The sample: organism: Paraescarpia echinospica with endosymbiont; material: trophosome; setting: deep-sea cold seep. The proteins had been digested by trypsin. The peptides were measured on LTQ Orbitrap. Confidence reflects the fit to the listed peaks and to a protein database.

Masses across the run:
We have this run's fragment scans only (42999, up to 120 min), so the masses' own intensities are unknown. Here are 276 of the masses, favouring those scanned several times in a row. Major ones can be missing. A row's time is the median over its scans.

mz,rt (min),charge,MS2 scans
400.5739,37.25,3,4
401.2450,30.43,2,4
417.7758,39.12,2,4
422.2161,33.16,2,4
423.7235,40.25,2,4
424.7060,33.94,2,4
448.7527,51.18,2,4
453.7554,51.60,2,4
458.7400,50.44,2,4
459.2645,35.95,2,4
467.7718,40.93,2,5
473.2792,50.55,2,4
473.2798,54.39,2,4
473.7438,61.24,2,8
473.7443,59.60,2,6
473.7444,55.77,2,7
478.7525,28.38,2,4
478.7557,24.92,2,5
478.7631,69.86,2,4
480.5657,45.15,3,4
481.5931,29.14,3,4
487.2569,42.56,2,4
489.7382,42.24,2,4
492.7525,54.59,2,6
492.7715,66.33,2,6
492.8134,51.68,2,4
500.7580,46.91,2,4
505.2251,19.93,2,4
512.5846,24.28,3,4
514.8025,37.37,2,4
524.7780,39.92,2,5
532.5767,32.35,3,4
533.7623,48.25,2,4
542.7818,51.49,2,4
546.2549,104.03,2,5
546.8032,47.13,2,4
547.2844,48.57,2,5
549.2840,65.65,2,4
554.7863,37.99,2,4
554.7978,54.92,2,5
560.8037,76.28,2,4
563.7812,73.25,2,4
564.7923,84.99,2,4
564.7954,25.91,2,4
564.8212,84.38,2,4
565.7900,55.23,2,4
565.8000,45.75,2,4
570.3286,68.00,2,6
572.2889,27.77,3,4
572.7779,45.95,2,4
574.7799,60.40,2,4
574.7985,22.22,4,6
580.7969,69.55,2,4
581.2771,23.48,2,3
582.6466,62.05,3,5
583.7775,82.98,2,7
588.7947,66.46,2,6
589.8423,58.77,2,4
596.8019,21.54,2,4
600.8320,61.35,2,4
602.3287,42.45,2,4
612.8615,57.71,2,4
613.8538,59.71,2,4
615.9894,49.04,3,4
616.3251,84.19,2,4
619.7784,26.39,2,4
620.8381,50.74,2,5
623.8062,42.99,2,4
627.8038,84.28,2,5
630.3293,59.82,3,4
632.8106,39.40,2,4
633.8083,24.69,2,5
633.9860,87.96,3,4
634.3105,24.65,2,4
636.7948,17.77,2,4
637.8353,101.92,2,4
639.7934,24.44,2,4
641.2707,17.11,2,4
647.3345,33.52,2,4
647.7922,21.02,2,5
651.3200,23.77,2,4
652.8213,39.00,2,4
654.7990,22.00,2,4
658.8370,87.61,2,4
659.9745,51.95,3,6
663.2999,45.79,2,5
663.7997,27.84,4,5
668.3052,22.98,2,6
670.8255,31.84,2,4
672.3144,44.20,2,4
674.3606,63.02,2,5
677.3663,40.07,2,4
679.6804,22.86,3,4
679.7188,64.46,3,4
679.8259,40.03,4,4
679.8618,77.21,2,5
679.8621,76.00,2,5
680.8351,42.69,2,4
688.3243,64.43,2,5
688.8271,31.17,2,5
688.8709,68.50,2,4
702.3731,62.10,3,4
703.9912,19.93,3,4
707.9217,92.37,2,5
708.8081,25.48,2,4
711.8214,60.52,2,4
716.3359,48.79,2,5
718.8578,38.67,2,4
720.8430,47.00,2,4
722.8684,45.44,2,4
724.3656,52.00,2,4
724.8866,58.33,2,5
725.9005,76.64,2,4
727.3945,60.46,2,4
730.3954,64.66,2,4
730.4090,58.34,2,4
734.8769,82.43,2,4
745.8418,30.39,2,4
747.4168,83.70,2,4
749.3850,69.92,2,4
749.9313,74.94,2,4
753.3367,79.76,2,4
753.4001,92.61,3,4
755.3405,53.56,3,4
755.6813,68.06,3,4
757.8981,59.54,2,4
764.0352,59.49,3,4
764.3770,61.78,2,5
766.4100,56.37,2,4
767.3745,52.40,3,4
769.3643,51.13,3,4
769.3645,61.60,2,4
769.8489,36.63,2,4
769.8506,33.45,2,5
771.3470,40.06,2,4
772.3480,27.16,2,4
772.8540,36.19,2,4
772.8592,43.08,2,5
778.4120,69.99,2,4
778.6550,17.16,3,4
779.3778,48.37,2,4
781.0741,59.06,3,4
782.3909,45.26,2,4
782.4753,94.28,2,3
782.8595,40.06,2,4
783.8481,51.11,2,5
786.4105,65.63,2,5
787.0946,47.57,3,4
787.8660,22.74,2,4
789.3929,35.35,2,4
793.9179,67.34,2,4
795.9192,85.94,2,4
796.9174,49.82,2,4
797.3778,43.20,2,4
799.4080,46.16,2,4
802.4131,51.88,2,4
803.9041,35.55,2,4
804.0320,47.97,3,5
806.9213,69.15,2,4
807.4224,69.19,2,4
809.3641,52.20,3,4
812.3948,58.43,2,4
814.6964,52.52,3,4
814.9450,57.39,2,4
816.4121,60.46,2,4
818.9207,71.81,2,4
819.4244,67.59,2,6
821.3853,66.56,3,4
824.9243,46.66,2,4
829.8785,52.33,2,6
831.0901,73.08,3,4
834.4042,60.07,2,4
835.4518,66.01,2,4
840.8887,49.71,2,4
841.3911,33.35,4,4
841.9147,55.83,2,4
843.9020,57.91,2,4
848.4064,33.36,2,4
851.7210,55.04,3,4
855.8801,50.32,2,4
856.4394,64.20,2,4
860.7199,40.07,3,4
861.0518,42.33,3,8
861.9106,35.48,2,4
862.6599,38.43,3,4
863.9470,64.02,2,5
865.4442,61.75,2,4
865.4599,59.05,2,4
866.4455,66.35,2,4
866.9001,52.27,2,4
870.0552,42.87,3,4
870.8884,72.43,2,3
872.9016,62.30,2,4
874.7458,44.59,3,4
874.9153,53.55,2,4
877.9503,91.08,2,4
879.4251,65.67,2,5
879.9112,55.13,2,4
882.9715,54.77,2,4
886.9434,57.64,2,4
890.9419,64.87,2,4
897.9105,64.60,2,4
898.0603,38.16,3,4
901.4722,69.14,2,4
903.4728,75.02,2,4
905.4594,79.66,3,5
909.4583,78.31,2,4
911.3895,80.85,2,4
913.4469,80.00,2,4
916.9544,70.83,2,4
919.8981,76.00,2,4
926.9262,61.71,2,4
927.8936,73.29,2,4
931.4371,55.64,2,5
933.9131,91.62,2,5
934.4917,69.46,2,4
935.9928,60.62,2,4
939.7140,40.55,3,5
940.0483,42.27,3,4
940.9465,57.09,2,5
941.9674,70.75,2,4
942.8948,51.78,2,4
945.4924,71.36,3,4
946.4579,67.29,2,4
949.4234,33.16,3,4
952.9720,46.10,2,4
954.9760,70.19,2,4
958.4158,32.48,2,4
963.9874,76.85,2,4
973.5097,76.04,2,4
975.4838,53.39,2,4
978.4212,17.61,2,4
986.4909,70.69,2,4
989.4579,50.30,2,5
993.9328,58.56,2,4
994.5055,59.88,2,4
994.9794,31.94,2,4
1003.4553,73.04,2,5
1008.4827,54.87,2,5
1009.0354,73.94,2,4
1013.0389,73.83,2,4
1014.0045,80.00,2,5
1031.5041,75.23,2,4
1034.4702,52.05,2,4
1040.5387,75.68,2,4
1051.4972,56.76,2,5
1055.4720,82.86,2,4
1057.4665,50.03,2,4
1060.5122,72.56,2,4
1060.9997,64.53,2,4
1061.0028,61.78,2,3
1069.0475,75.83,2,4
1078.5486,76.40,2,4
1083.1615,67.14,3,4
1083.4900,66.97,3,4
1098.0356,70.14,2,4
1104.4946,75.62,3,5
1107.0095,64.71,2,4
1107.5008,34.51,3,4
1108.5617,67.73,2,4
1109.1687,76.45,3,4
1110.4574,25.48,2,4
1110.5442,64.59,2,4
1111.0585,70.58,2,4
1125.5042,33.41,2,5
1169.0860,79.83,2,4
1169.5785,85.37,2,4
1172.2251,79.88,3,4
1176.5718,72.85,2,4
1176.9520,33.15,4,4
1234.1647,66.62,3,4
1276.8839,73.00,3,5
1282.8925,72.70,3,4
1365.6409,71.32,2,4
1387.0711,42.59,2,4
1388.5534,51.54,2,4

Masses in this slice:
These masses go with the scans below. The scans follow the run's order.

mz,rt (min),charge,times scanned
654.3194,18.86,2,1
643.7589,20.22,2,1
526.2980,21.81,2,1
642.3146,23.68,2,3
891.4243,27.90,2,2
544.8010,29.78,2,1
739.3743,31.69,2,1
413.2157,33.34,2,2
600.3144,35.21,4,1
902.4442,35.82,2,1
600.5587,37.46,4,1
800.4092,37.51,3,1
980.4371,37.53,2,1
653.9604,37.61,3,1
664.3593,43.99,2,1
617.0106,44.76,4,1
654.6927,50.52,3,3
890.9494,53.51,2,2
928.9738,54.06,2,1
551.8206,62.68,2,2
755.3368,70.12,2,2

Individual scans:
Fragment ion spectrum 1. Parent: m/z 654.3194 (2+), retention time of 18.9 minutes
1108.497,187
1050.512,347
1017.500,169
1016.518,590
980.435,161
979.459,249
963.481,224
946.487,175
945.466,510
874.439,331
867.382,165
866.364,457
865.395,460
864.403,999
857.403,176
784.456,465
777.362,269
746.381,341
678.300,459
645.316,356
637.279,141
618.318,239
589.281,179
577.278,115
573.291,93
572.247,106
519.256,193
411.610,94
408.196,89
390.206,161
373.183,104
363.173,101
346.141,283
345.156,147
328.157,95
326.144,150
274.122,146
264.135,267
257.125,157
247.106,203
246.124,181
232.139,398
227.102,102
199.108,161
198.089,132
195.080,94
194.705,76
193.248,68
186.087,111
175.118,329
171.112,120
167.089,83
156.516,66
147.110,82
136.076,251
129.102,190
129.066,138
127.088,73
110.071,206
Annotated peaks: y1 175.118, y2 232.139, y6 678.300, y7 777.362, y8 864.403, y9 963.481, y10 1050.512, b2 129.066, b3 257.125, y9-18 945.466, b4-18 326.144
Sequences that fit:
1. AGQSVSVTTEDGR selected as M+1 - 0.99

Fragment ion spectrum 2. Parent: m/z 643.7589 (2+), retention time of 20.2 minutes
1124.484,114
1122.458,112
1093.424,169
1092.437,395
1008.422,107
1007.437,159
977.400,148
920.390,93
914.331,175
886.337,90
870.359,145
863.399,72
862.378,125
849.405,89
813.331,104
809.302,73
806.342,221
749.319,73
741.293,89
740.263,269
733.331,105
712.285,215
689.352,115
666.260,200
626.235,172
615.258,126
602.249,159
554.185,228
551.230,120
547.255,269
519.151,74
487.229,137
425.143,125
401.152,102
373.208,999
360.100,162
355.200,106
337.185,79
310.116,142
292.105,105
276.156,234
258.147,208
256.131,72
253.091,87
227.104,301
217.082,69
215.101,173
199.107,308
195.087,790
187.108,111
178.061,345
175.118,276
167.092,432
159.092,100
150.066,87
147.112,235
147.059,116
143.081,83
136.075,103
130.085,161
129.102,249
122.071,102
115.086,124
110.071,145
Annotated peaks: y1 175.118, y4 551.230, y5 666.260, y6 813.331, y7 870.359, b2 215.101, y4-64 487.229, y8-64 920.390, y10-64 1122.458, b6-18 602.249, a2 187.108
Sequences that fit:
1. VDSNGFDNM[Oxidation]DR selected as M+1 - 0.80

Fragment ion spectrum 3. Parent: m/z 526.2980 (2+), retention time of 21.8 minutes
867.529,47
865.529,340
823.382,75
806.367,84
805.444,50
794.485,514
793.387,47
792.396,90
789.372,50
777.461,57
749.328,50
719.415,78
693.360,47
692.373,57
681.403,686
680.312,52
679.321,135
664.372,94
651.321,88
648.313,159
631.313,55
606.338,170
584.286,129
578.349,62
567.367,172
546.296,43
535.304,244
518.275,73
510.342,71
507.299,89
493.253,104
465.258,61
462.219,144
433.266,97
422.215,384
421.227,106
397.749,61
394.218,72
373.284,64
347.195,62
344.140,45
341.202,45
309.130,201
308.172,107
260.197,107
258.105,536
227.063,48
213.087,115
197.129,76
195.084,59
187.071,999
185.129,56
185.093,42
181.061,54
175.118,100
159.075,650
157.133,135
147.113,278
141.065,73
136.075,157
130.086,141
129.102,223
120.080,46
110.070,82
Annotated peaks: y1 147.113, y2 260.197, y3 373.284, y4 510.342, y5 567.367, y6 681.403, y6(2+) 341.202, y7 794.485, y7(2+) 397.749, y8 865.529, y8(2+) 433.266, b2 187.071, b3 258.105, b7 679.321, b8 792.396, y1-18 129.102, y1-17 130.086, y6-17 664.372, y7-17 777.461, a2 159.075, a7 651.321, internal AL-28 157.133, internal AL 185.129, internal GHI 308.172, internal NGH 309.130, internal LNGH 422.215, H immonium 110.070
Sequences that fit:
1. DAALNGHIIK - 0.99

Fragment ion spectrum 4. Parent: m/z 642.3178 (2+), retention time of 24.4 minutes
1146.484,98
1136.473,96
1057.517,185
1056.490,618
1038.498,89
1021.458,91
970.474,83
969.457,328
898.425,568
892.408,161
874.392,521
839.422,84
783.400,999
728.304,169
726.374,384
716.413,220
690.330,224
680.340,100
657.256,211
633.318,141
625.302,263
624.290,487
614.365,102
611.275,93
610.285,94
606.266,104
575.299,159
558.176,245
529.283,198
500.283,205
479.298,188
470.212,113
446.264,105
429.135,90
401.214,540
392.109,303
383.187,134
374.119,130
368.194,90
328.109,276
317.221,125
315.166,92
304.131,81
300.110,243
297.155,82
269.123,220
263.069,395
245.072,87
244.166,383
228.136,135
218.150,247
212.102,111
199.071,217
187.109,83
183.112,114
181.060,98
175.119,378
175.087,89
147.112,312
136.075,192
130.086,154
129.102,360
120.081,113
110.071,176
Annotated peaks: y1 175.119, y3 401.214, y4 500.283, y6 726.374, y7 783.400, y8 898.425, y9 969.457, y10 1056.490, b3 228.136, b4 315.166, b4-18 297.155, b5-18 368.194
Sequences that fit:
1. GAVSADGPEVPER - 0.99

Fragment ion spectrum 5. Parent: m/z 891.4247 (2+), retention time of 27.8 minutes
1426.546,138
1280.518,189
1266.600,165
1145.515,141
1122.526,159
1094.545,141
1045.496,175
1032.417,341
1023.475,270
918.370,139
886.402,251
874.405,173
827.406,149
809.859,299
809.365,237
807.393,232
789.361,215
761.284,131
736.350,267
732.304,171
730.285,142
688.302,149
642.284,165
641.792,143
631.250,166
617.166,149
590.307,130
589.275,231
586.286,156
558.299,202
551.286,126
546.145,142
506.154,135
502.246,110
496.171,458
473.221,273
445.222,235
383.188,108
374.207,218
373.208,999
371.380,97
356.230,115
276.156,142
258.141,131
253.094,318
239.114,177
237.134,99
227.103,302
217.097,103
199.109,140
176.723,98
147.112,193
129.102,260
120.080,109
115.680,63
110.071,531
Annotated peaks: y1 147.112, y2 276.156, y3 373.208, y4 502.246, y5 589.275, y6 736.350, y7 807.393, b3 356.230, b10 1045.496, y1-18 129.102, y2-18 258.141, b15-17(2+) 809.365, F immonium 120.080
Sequences that fit:
1. KVQC[Carbamidomethyl]C[Carbamidomethyl]GGALAFSEPEK selected as M+1 - 0.99

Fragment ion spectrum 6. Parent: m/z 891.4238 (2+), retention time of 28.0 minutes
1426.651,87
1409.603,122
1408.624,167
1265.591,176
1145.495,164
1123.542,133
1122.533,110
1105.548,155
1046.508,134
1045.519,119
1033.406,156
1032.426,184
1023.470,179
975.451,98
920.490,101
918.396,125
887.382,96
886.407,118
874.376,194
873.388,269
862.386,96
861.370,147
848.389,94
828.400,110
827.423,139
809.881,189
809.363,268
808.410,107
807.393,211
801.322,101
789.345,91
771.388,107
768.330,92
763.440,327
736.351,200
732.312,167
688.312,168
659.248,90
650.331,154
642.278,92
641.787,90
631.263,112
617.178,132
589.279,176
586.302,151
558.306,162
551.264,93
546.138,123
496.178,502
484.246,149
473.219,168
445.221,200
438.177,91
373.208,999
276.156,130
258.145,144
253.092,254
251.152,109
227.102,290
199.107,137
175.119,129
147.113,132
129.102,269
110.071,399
Annotated peaks: y1 147.113, y2 276.156, y3 373.208, y5 589.279, y6 736.351, y7 807.393, y8 920.490, y11 1105.548, y12 1265.591, b8 861.370, b13 1408.624, y1-18 129.102, y2-18 258.145, y4-18 484.246, y14-18(2+) 768.330, b15-17(2+) 809.363
Sequences that fit:
1. KVQC[Carbamidomethyl]C[Carbamidomethyl]GGALAFSEPEK selected as M+1 - 0.99

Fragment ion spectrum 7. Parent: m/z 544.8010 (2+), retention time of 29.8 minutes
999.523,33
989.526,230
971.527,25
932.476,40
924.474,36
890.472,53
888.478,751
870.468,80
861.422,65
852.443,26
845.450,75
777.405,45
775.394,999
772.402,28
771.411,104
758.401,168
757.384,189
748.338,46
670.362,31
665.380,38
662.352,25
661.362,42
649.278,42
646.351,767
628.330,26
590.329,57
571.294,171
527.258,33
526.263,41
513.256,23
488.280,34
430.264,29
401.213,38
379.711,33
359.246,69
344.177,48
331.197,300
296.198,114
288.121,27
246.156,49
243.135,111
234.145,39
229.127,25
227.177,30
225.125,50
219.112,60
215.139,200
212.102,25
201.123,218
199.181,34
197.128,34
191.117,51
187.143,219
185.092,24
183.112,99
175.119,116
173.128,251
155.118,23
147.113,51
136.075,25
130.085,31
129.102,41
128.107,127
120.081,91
Annotated peaks: y1 175.119, y2 246.156, y4 488.280, y6 646.351, y7 775.394, y8 888.478, y9 989.526, b2 201.123, y2-17 229.127, y7-18 757.384, y8-18 870.468, b2-18 183.112, b3-18 296.198, a2 173.128, internal TI-28 187.143, internal TI-18 197.128, internal TI 215.139, internal IE-18 225.125, internal IE 243.135, internal ETG 288.121
Sequences that fit:
1. VTIETGEIAR - 0.99

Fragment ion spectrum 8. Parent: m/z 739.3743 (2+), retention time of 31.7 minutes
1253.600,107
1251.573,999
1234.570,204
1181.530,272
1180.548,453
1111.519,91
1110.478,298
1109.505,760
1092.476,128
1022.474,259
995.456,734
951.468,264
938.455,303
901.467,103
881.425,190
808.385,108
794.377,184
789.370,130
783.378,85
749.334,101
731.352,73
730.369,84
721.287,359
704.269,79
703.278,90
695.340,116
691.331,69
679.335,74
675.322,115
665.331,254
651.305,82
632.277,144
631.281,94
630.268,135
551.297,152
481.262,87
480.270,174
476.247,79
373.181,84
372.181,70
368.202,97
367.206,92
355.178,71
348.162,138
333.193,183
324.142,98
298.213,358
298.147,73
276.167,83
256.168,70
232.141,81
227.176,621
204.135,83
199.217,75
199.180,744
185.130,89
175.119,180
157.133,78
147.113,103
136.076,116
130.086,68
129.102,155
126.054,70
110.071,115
Annotated peaks: y1 175.119, y2 232.141, y3 333.193, y5 551.297, y6 665.331, y7 794.377, y8 881.425, y10 995.456, y11 1109.505, y12 1180.548, y13 1251.573, b2 227.176, b3 298.213, y11-17 1092.476, a2 199.180, p-18(2+) 730.369, internal IA-28 157.133, internal IA 185.130, internal IAA 256.168
Sequences that fit:
1. IIAANGGSENAFTGR - 0.99

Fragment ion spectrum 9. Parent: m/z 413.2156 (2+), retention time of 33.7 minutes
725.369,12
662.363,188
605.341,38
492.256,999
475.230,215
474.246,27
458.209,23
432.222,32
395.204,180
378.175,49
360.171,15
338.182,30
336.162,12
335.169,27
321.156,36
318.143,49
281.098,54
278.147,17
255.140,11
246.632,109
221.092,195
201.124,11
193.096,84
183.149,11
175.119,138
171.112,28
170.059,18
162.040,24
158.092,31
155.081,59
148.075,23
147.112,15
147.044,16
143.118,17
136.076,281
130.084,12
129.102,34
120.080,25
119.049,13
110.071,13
Annotated peaks: y1 175.119, y2 338.182, y3 395.204, y4 492.256, y4(2+) 246.632, y5 605.341, y6 662.363, b2 221.092, y1-17 158.092, y2-17 321.156, y3-17 378.175, y4-18 474.246, y4-17 475.230, a2 193.096, internal GI-28 143.118, internal PG 155.081, internal GI 171.112, internal PGY 318.143, Y immonium 136.076
Sequences that fit:
1. YGIPGYR - 0.99

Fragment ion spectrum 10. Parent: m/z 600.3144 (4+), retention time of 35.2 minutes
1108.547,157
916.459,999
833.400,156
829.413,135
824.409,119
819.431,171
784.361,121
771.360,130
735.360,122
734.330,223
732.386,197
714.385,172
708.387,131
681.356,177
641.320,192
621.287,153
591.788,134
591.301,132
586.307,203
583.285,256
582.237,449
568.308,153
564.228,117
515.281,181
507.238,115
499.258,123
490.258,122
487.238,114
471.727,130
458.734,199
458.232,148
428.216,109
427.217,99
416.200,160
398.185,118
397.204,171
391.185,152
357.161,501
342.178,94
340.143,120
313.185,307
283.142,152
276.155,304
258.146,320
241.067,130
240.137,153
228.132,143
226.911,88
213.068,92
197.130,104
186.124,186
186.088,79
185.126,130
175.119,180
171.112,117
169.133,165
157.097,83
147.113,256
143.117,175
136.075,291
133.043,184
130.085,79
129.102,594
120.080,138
Annotated peaks: y1 147.113, y2 276.155, y3 391.185, y4 490.258, y6 732.386, y8 916.459, y8(2+) 458.734, b3 357.161, y1-18 129.102, y1-17 130.085, y2-18 258.146, a1 133.043, internal KPS 313.185, internal PSLE 427.217, internal PSLEVD 641.320
Sequences that fit:
1. C[Carbamidomethyl]PVAAIRPAM[Oxidation]VNGKPSLEVDEK selected as M+1 - 0.85

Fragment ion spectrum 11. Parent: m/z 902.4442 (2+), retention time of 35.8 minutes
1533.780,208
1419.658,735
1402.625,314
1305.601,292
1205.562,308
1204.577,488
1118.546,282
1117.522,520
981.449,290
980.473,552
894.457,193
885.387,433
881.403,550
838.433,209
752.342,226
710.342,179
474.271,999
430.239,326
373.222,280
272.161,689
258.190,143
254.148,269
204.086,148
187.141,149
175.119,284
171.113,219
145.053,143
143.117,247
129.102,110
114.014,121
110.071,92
Annotated peaks: y1 175.119, y8 980.473, y9 1117.522, y10 1204.577, y11 1305.601, y12 1419.658, y12(2+) 710.342, b2 171.113, b3 272.161, y12-17 1402.625, b3-18 254.148, a2 143.117, H immonium 110.071
Sequences that fit:
1. GITINTSHIEYDTPSR - 0.99

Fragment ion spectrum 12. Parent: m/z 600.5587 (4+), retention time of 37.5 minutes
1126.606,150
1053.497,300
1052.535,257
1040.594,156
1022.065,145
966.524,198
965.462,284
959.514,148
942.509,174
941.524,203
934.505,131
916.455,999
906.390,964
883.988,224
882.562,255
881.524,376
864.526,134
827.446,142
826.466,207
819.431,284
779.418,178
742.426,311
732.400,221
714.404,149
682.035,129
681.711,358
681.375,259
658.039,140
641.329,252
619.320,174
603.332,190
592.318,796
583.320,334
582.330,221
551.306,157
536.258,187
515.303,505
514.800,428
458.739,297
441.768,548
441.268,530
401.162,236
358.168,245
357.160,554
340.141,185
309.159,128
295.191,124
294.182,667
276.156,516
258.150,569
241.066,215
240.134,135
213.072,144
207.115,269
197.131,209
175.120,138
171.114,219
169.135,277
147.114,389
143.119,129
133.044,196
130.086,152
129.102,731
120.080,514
Annotated peaks: y1 147.114, y2 276.156, y8 916.455, y8(2+) 458.739, b3 357.160, y1-18 129.102, y1-17 130.086, y2-18 258.150, a1 133.044
Sequences that fit:
1. C[Carbamidomethyl]PVAAIRPAM[Oxidation]VN[Deamidated]GKPSLEVDEK selected as M+1 - 0.60

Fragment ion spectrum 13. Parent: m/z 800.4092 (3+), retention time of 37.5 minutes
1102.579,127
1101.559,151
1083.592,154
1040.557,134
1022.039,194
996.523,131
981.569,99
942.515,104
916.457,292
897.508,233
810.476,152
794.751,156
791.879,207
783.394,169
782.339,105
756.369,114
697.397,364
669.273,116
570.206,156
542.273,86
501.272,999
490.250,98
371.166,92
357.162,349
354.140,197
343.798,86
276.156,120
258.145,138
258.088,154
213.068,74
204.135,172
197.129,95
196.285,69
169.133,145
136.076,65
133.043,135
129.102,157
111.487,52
Annotated peaks: y2 276.156, y4 490.250, y8 916.457, y10 1101.559, b2 258.088, b3 357.162, b10(2+) 542.273, y1-18 129.102, y2-18 258.145, a1 133.043
Sequences that fit:
1. C[Carbamidomethyl]PVAAIRPAM[Oxidation]VN[Deamidated]GKPSLEVDEK selected as M+1 - 0.85

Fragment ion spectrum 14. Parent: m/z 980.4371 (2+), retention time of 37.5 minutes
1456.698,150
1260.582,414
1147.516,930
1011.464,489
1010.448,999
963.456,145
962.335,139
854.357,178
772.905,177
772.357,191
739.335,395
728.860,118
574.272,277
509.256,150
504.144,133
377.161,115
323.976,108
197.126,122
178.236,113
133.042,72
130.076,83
Annotated peaks: y4 509.256, y6 739.335, y7 854.357, y9 1010.448, y10 1147.516, y11 1260.582, y13 1456.698, y13(2+) 728.860, internal PV 197.126
Sequences that fit:
1. GEDDSPVLHGVDTEGYNR - 0.90

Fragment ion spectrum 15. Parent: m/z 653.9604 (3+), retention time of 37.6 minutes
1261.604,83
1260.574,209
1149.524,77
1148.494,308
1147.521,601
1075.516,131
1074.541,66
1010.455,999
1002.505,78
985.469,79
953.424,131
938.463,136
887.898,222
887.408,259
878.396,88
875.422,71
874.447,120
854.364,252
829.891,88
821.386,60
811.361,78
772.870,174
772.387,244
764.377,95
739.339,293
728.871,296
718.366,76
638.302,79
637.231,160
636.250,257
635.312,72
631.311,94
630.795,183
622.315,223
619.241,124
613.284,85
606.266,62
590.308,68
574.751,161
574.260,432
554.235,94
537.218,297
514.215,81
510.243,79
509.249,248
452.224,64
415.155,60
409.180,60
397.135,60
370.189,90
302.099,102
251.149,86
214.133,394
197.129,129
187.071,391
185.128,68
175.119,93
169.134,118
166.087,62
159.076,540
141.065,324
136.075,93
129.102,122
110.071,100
The same neutral mass as scan 14, in a different charge state and at about the same time. Shared peaks include that scan's y4, y6, y7, y9, y10 and y13(2+).
Annotated peaks: y1 175.119, y3 452.224, y4 509.249, y6 739.339, y7 854.364, y8 953.424, y9 1010.455, y10 1147.521, y10(2+) 574.260, y11(2+) 630.795, y13(2+) 728.871, y14(2+) 772.387, y15(2+) 829.891, y16(2+) 887.408, b2 187.071, b3 302.099, y15-17(2+) 821.386, y16-18(2+) 878.396, a2 159.076, internal PV-28 169.134, internal PV 197.129, internal LH 251.149, internal HGVD 409.180, H immonium 110.071, Y immonium 136.075
Sequences that fit:
1. GEDDSPVLHGVDTEGYNR - 0.99

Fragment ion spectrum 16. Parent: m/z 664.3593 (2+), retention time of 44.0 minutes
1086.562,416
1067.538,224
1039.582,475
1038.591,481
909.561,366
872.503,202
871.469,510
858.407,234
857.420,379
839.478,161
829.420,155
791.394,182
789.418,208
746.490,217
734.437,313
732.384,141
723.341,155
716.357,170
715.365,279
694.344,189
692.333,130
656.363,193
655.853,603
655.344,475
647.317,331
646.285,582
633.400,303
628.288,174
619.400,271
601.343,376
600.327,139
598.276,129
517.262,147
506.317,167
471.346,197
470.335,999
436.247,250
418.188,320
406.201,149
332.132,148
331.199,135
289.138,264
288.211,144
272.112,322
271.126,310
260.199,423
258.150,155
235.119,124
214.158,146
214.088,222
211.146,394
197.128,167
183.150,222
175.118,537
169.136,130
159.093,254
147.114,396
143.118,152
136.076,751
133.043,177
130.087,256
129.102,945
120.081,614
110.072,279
Annotated peaks: y1 147.114, y2 260.199, y4 470.335, y5 633.400, y6 746.490, y7 909.561, y8 1038.591, b2 289.138, b8 1067.538, y1-18 129.102, y1-17 130.087, b2-18 271.126, b2-17 272.112, a1 133.043, p-17(2+) 655.344, internal EYL 406.201, Y immonium 136.076
Sequences that fit:
1. C[Carbamidomethyl]KEYLYPLIK selected as M+1 - 0.99

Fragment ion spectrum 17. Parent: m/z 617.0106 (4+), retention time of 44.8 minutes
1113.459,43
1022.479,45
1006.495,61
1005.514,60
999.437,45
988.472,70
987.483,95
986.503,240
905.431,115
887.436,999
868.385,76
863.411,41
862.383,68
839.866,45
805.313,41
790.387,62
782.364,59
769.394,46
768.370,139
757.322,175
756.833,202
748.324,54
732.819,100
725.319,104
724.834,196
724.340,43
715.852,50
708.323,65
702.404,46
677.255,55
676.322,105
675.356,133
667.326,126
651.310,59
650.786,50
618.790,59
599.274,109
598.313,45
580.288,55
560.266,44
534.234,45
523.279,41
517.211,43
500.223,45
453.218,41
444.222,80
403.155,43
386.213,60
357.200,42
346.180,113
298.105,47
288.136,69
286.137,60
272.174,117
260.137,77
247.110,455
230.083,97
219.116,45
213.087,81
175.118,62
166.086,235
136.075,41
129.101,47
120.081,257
Annotated peaks: y1 175.118, y2 272.174, y3 386.213, y4 523.279, y5 580.288, y6 667.326, y7 768.370, y8 905.431, y8(2+) 453.218, y11(2+) 650.786, y12(2+) 708.323, y13(2+) 756.833, b2 288.136, b3 403.155, b4 517.211, y8-18 887.436, y8-18(2+) 444.222, y9-64 988.472, y13-64(2+) 724.834, y13-17(2+) 748.324, a2 260.137, internal PD 213.087, F immonium 120.081
Sequences that fit:
1. TWDNC[Carbamidomethyl]QFPDFTM[Oxidation]HTSGHNPR selected as M+1 - 0.98

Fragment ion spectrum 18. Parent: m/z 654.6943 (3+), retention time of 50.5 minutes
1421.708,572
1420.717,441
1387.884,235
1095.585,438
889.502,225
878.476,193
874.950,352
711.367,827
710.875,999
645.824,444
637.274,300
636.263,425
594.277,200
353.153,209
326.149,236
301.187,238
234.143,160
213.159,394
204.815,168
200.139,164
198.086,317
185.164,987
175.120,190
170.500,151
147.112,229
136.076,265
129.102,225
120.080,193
Annotated peaks: y1 147.112, y2 234.143, y9 1095.585, y12 1420.717, y12(2+) 710.875, y16(2+) 874.950, b2 213.159, y1-18 129.102, a2 185.164
Sequences that fit:
1. LVASGIPNNPPRWPEVSK selected as M+1 - 0.90

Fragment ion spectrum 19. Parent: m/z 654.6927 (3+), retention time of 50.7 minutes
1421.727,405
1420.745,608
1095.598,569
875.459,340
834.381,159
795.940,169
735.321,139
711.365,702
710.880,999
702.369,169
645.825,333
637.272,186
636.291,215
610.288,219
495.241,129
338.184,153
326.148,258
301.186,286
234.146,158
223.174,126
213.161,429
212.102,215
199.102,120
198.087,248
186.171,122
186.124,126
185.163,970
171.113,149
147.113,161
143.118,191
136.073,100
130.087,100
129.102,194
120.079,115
Annotated peaks: y1 147.113, y2 234.146, y9 1095.598, y12 1420.745, y12(2+) 710.880, y14(2+) 795.940, b2 213.161, y1-18 129.102, y1-17 130.087, y12-17(2+) 702.369, a2 185.163, internal VA-28 143.118, internal VA 171.113, internal PN 212.102, internal PNN 326.148
Sequences that fit:
1. LVASGIPNNPPRWPEVSK selected as M+1 - 0.85

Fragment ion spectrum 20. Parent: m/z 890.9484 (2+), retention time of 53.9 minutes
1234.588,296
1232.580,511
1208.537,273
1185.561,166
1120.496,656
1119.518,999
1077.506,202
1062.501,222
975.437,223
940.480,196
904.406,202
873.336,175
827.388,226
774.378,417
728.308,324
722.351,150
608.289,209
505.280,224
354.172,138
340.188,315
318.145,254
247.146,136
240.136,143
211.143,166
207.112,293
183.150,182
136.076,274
Annotated peaks: y8 904.406, y9 975.437, y10 1062.501, y11 1119.518, y12 1232.580, b2 247.146, y12-17(2+) 608.289
Sequences that fit:
1. VFSTLIGSAASAENQER selected as M+1 - 0.90

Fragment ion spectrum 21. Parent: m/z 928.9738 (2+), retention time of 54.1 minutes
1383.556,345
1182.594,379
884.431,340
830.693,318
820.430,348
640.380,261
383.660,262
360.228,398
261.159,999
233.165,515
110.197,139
Annotated peaks: y8 884.431, b2 261.159, b3 360.228, a2 233.165
Sequences that fit:
1. LFVINSPSNPTGM[Oxidation]AYTK selected as M+1 - 0.55

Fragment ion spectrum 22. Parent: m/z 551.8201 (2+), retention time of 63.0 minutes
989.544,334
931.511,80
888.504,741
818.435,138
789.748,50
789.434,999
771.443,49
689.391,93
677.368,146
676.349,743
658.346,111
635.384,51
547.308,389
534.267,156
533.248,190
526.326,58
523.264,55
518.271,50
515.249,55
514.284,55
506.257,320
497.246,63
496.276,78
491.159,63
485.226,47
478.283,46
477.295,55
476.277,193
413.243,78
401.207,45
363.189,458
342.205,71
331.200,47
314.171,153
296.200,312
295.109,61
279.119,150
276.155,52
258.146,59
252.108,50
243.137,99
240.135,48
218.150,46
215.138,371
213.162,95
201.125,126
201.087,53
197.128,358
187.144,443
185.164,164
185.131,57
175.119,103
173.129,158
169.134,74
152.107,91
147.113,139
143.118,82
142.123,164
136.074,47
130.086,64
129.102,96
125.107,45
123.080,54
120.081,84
Annotated peaks: y1 147.113, y2 276.155, y3 363.189, y4 476.277, y5 547.308, y6 676.349, y7 789.434, y8 888.504, y9 989.544, b2 215.138, y1-18 129.102, y1-17 130.086, y2-18 258.146, y6-18 658.346, b2-18 197.128, b3-18 296.200, a2 187.144, internal EA 201.087, internal LEA 314.171, internal VLE 342.205
Sequences that fit:
1. LTVLEALSEK - 0.99

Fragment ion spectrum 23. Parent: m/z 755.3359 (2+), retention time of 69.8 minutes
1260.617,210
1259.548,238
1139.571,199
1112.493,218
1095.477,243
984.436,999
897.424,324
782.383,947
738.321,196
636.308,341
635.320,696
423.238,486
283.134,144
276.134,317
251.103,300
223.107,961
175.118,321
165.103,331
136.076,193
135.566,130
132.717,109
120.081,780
Annotated peaks: y1 175.118, y3 423.238, y5 635.320, y6 782.383, y7 897.424, y8 984.436, y9 1112.493, y10 1259.548, b2 251.103, y9-17 1095.477, a2 223.107, internal FQ 276.134, F immonium 120.081, Y immonium 136.076
Sequences that fit:
1. SYFQSDFPDTFR - 0.99

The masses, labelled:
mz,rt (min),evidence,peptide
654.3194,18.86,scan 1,AGQSVSVTTEDGR selected as M+1
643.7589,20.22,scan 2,VDSNGFDNM[Oxidation]DR selected as M+1 (uncertain)
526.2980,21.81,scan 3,DAALNGHIIK
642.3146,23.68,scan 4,GAVSADGPEVPER
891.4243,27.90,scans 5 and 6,KVQC[Carbamidomethyl]C[Carbamidomethyl]GGALAFSEPEK selected as M+1
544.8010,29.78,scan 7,VTIETGEIAR
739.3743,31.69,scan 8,IIAANGGSENAFTGR
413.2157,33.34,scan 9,YGIPGYR
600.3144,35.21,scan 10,C[Carbamidomethyl]PVAAIRPAM[Oxidation]VNGKPSLEVDEK selected as M+1
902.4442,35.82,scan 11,GITINTSHIEYDTPSR
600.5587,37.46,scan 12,C[Carbamidomethyl]PVAAIRPAM[Oxidation]VN[Deamidated]GKPSLEVDEK selected as M+1 (uncertain)
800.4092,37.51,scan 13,C[Carbamidomethyl]PVAAIRPAM[Oxidation]VN[Deamidated]GKPSLEVDEK selected as M+1
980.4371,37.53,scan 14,GEDDSPVLHGVDTEGYNR
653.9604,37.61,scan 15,GEDDSPVLHGVDTEGYNR
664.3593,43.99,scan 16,C[Carbamidomethyl]KEYLYPLIK selected as M+1
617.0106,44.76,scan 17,TWDNC[Carbamidomethyl]QFPDFTM[Oxidation]HTSGHNPR selected as M+1
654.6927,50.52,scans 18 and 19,LVASGIPNNPPRWPEVSK selected as M+1
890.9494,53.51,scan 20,VFSTLIGSAASAENQER selected as M+1
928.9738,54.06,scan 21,LFVINSPSNPTGM[Oxidation]AYTK selected as M+1 (uncertain)
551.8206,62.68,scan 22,LTVLEALSEK
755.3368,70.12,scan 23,SYFQSDFPDTFR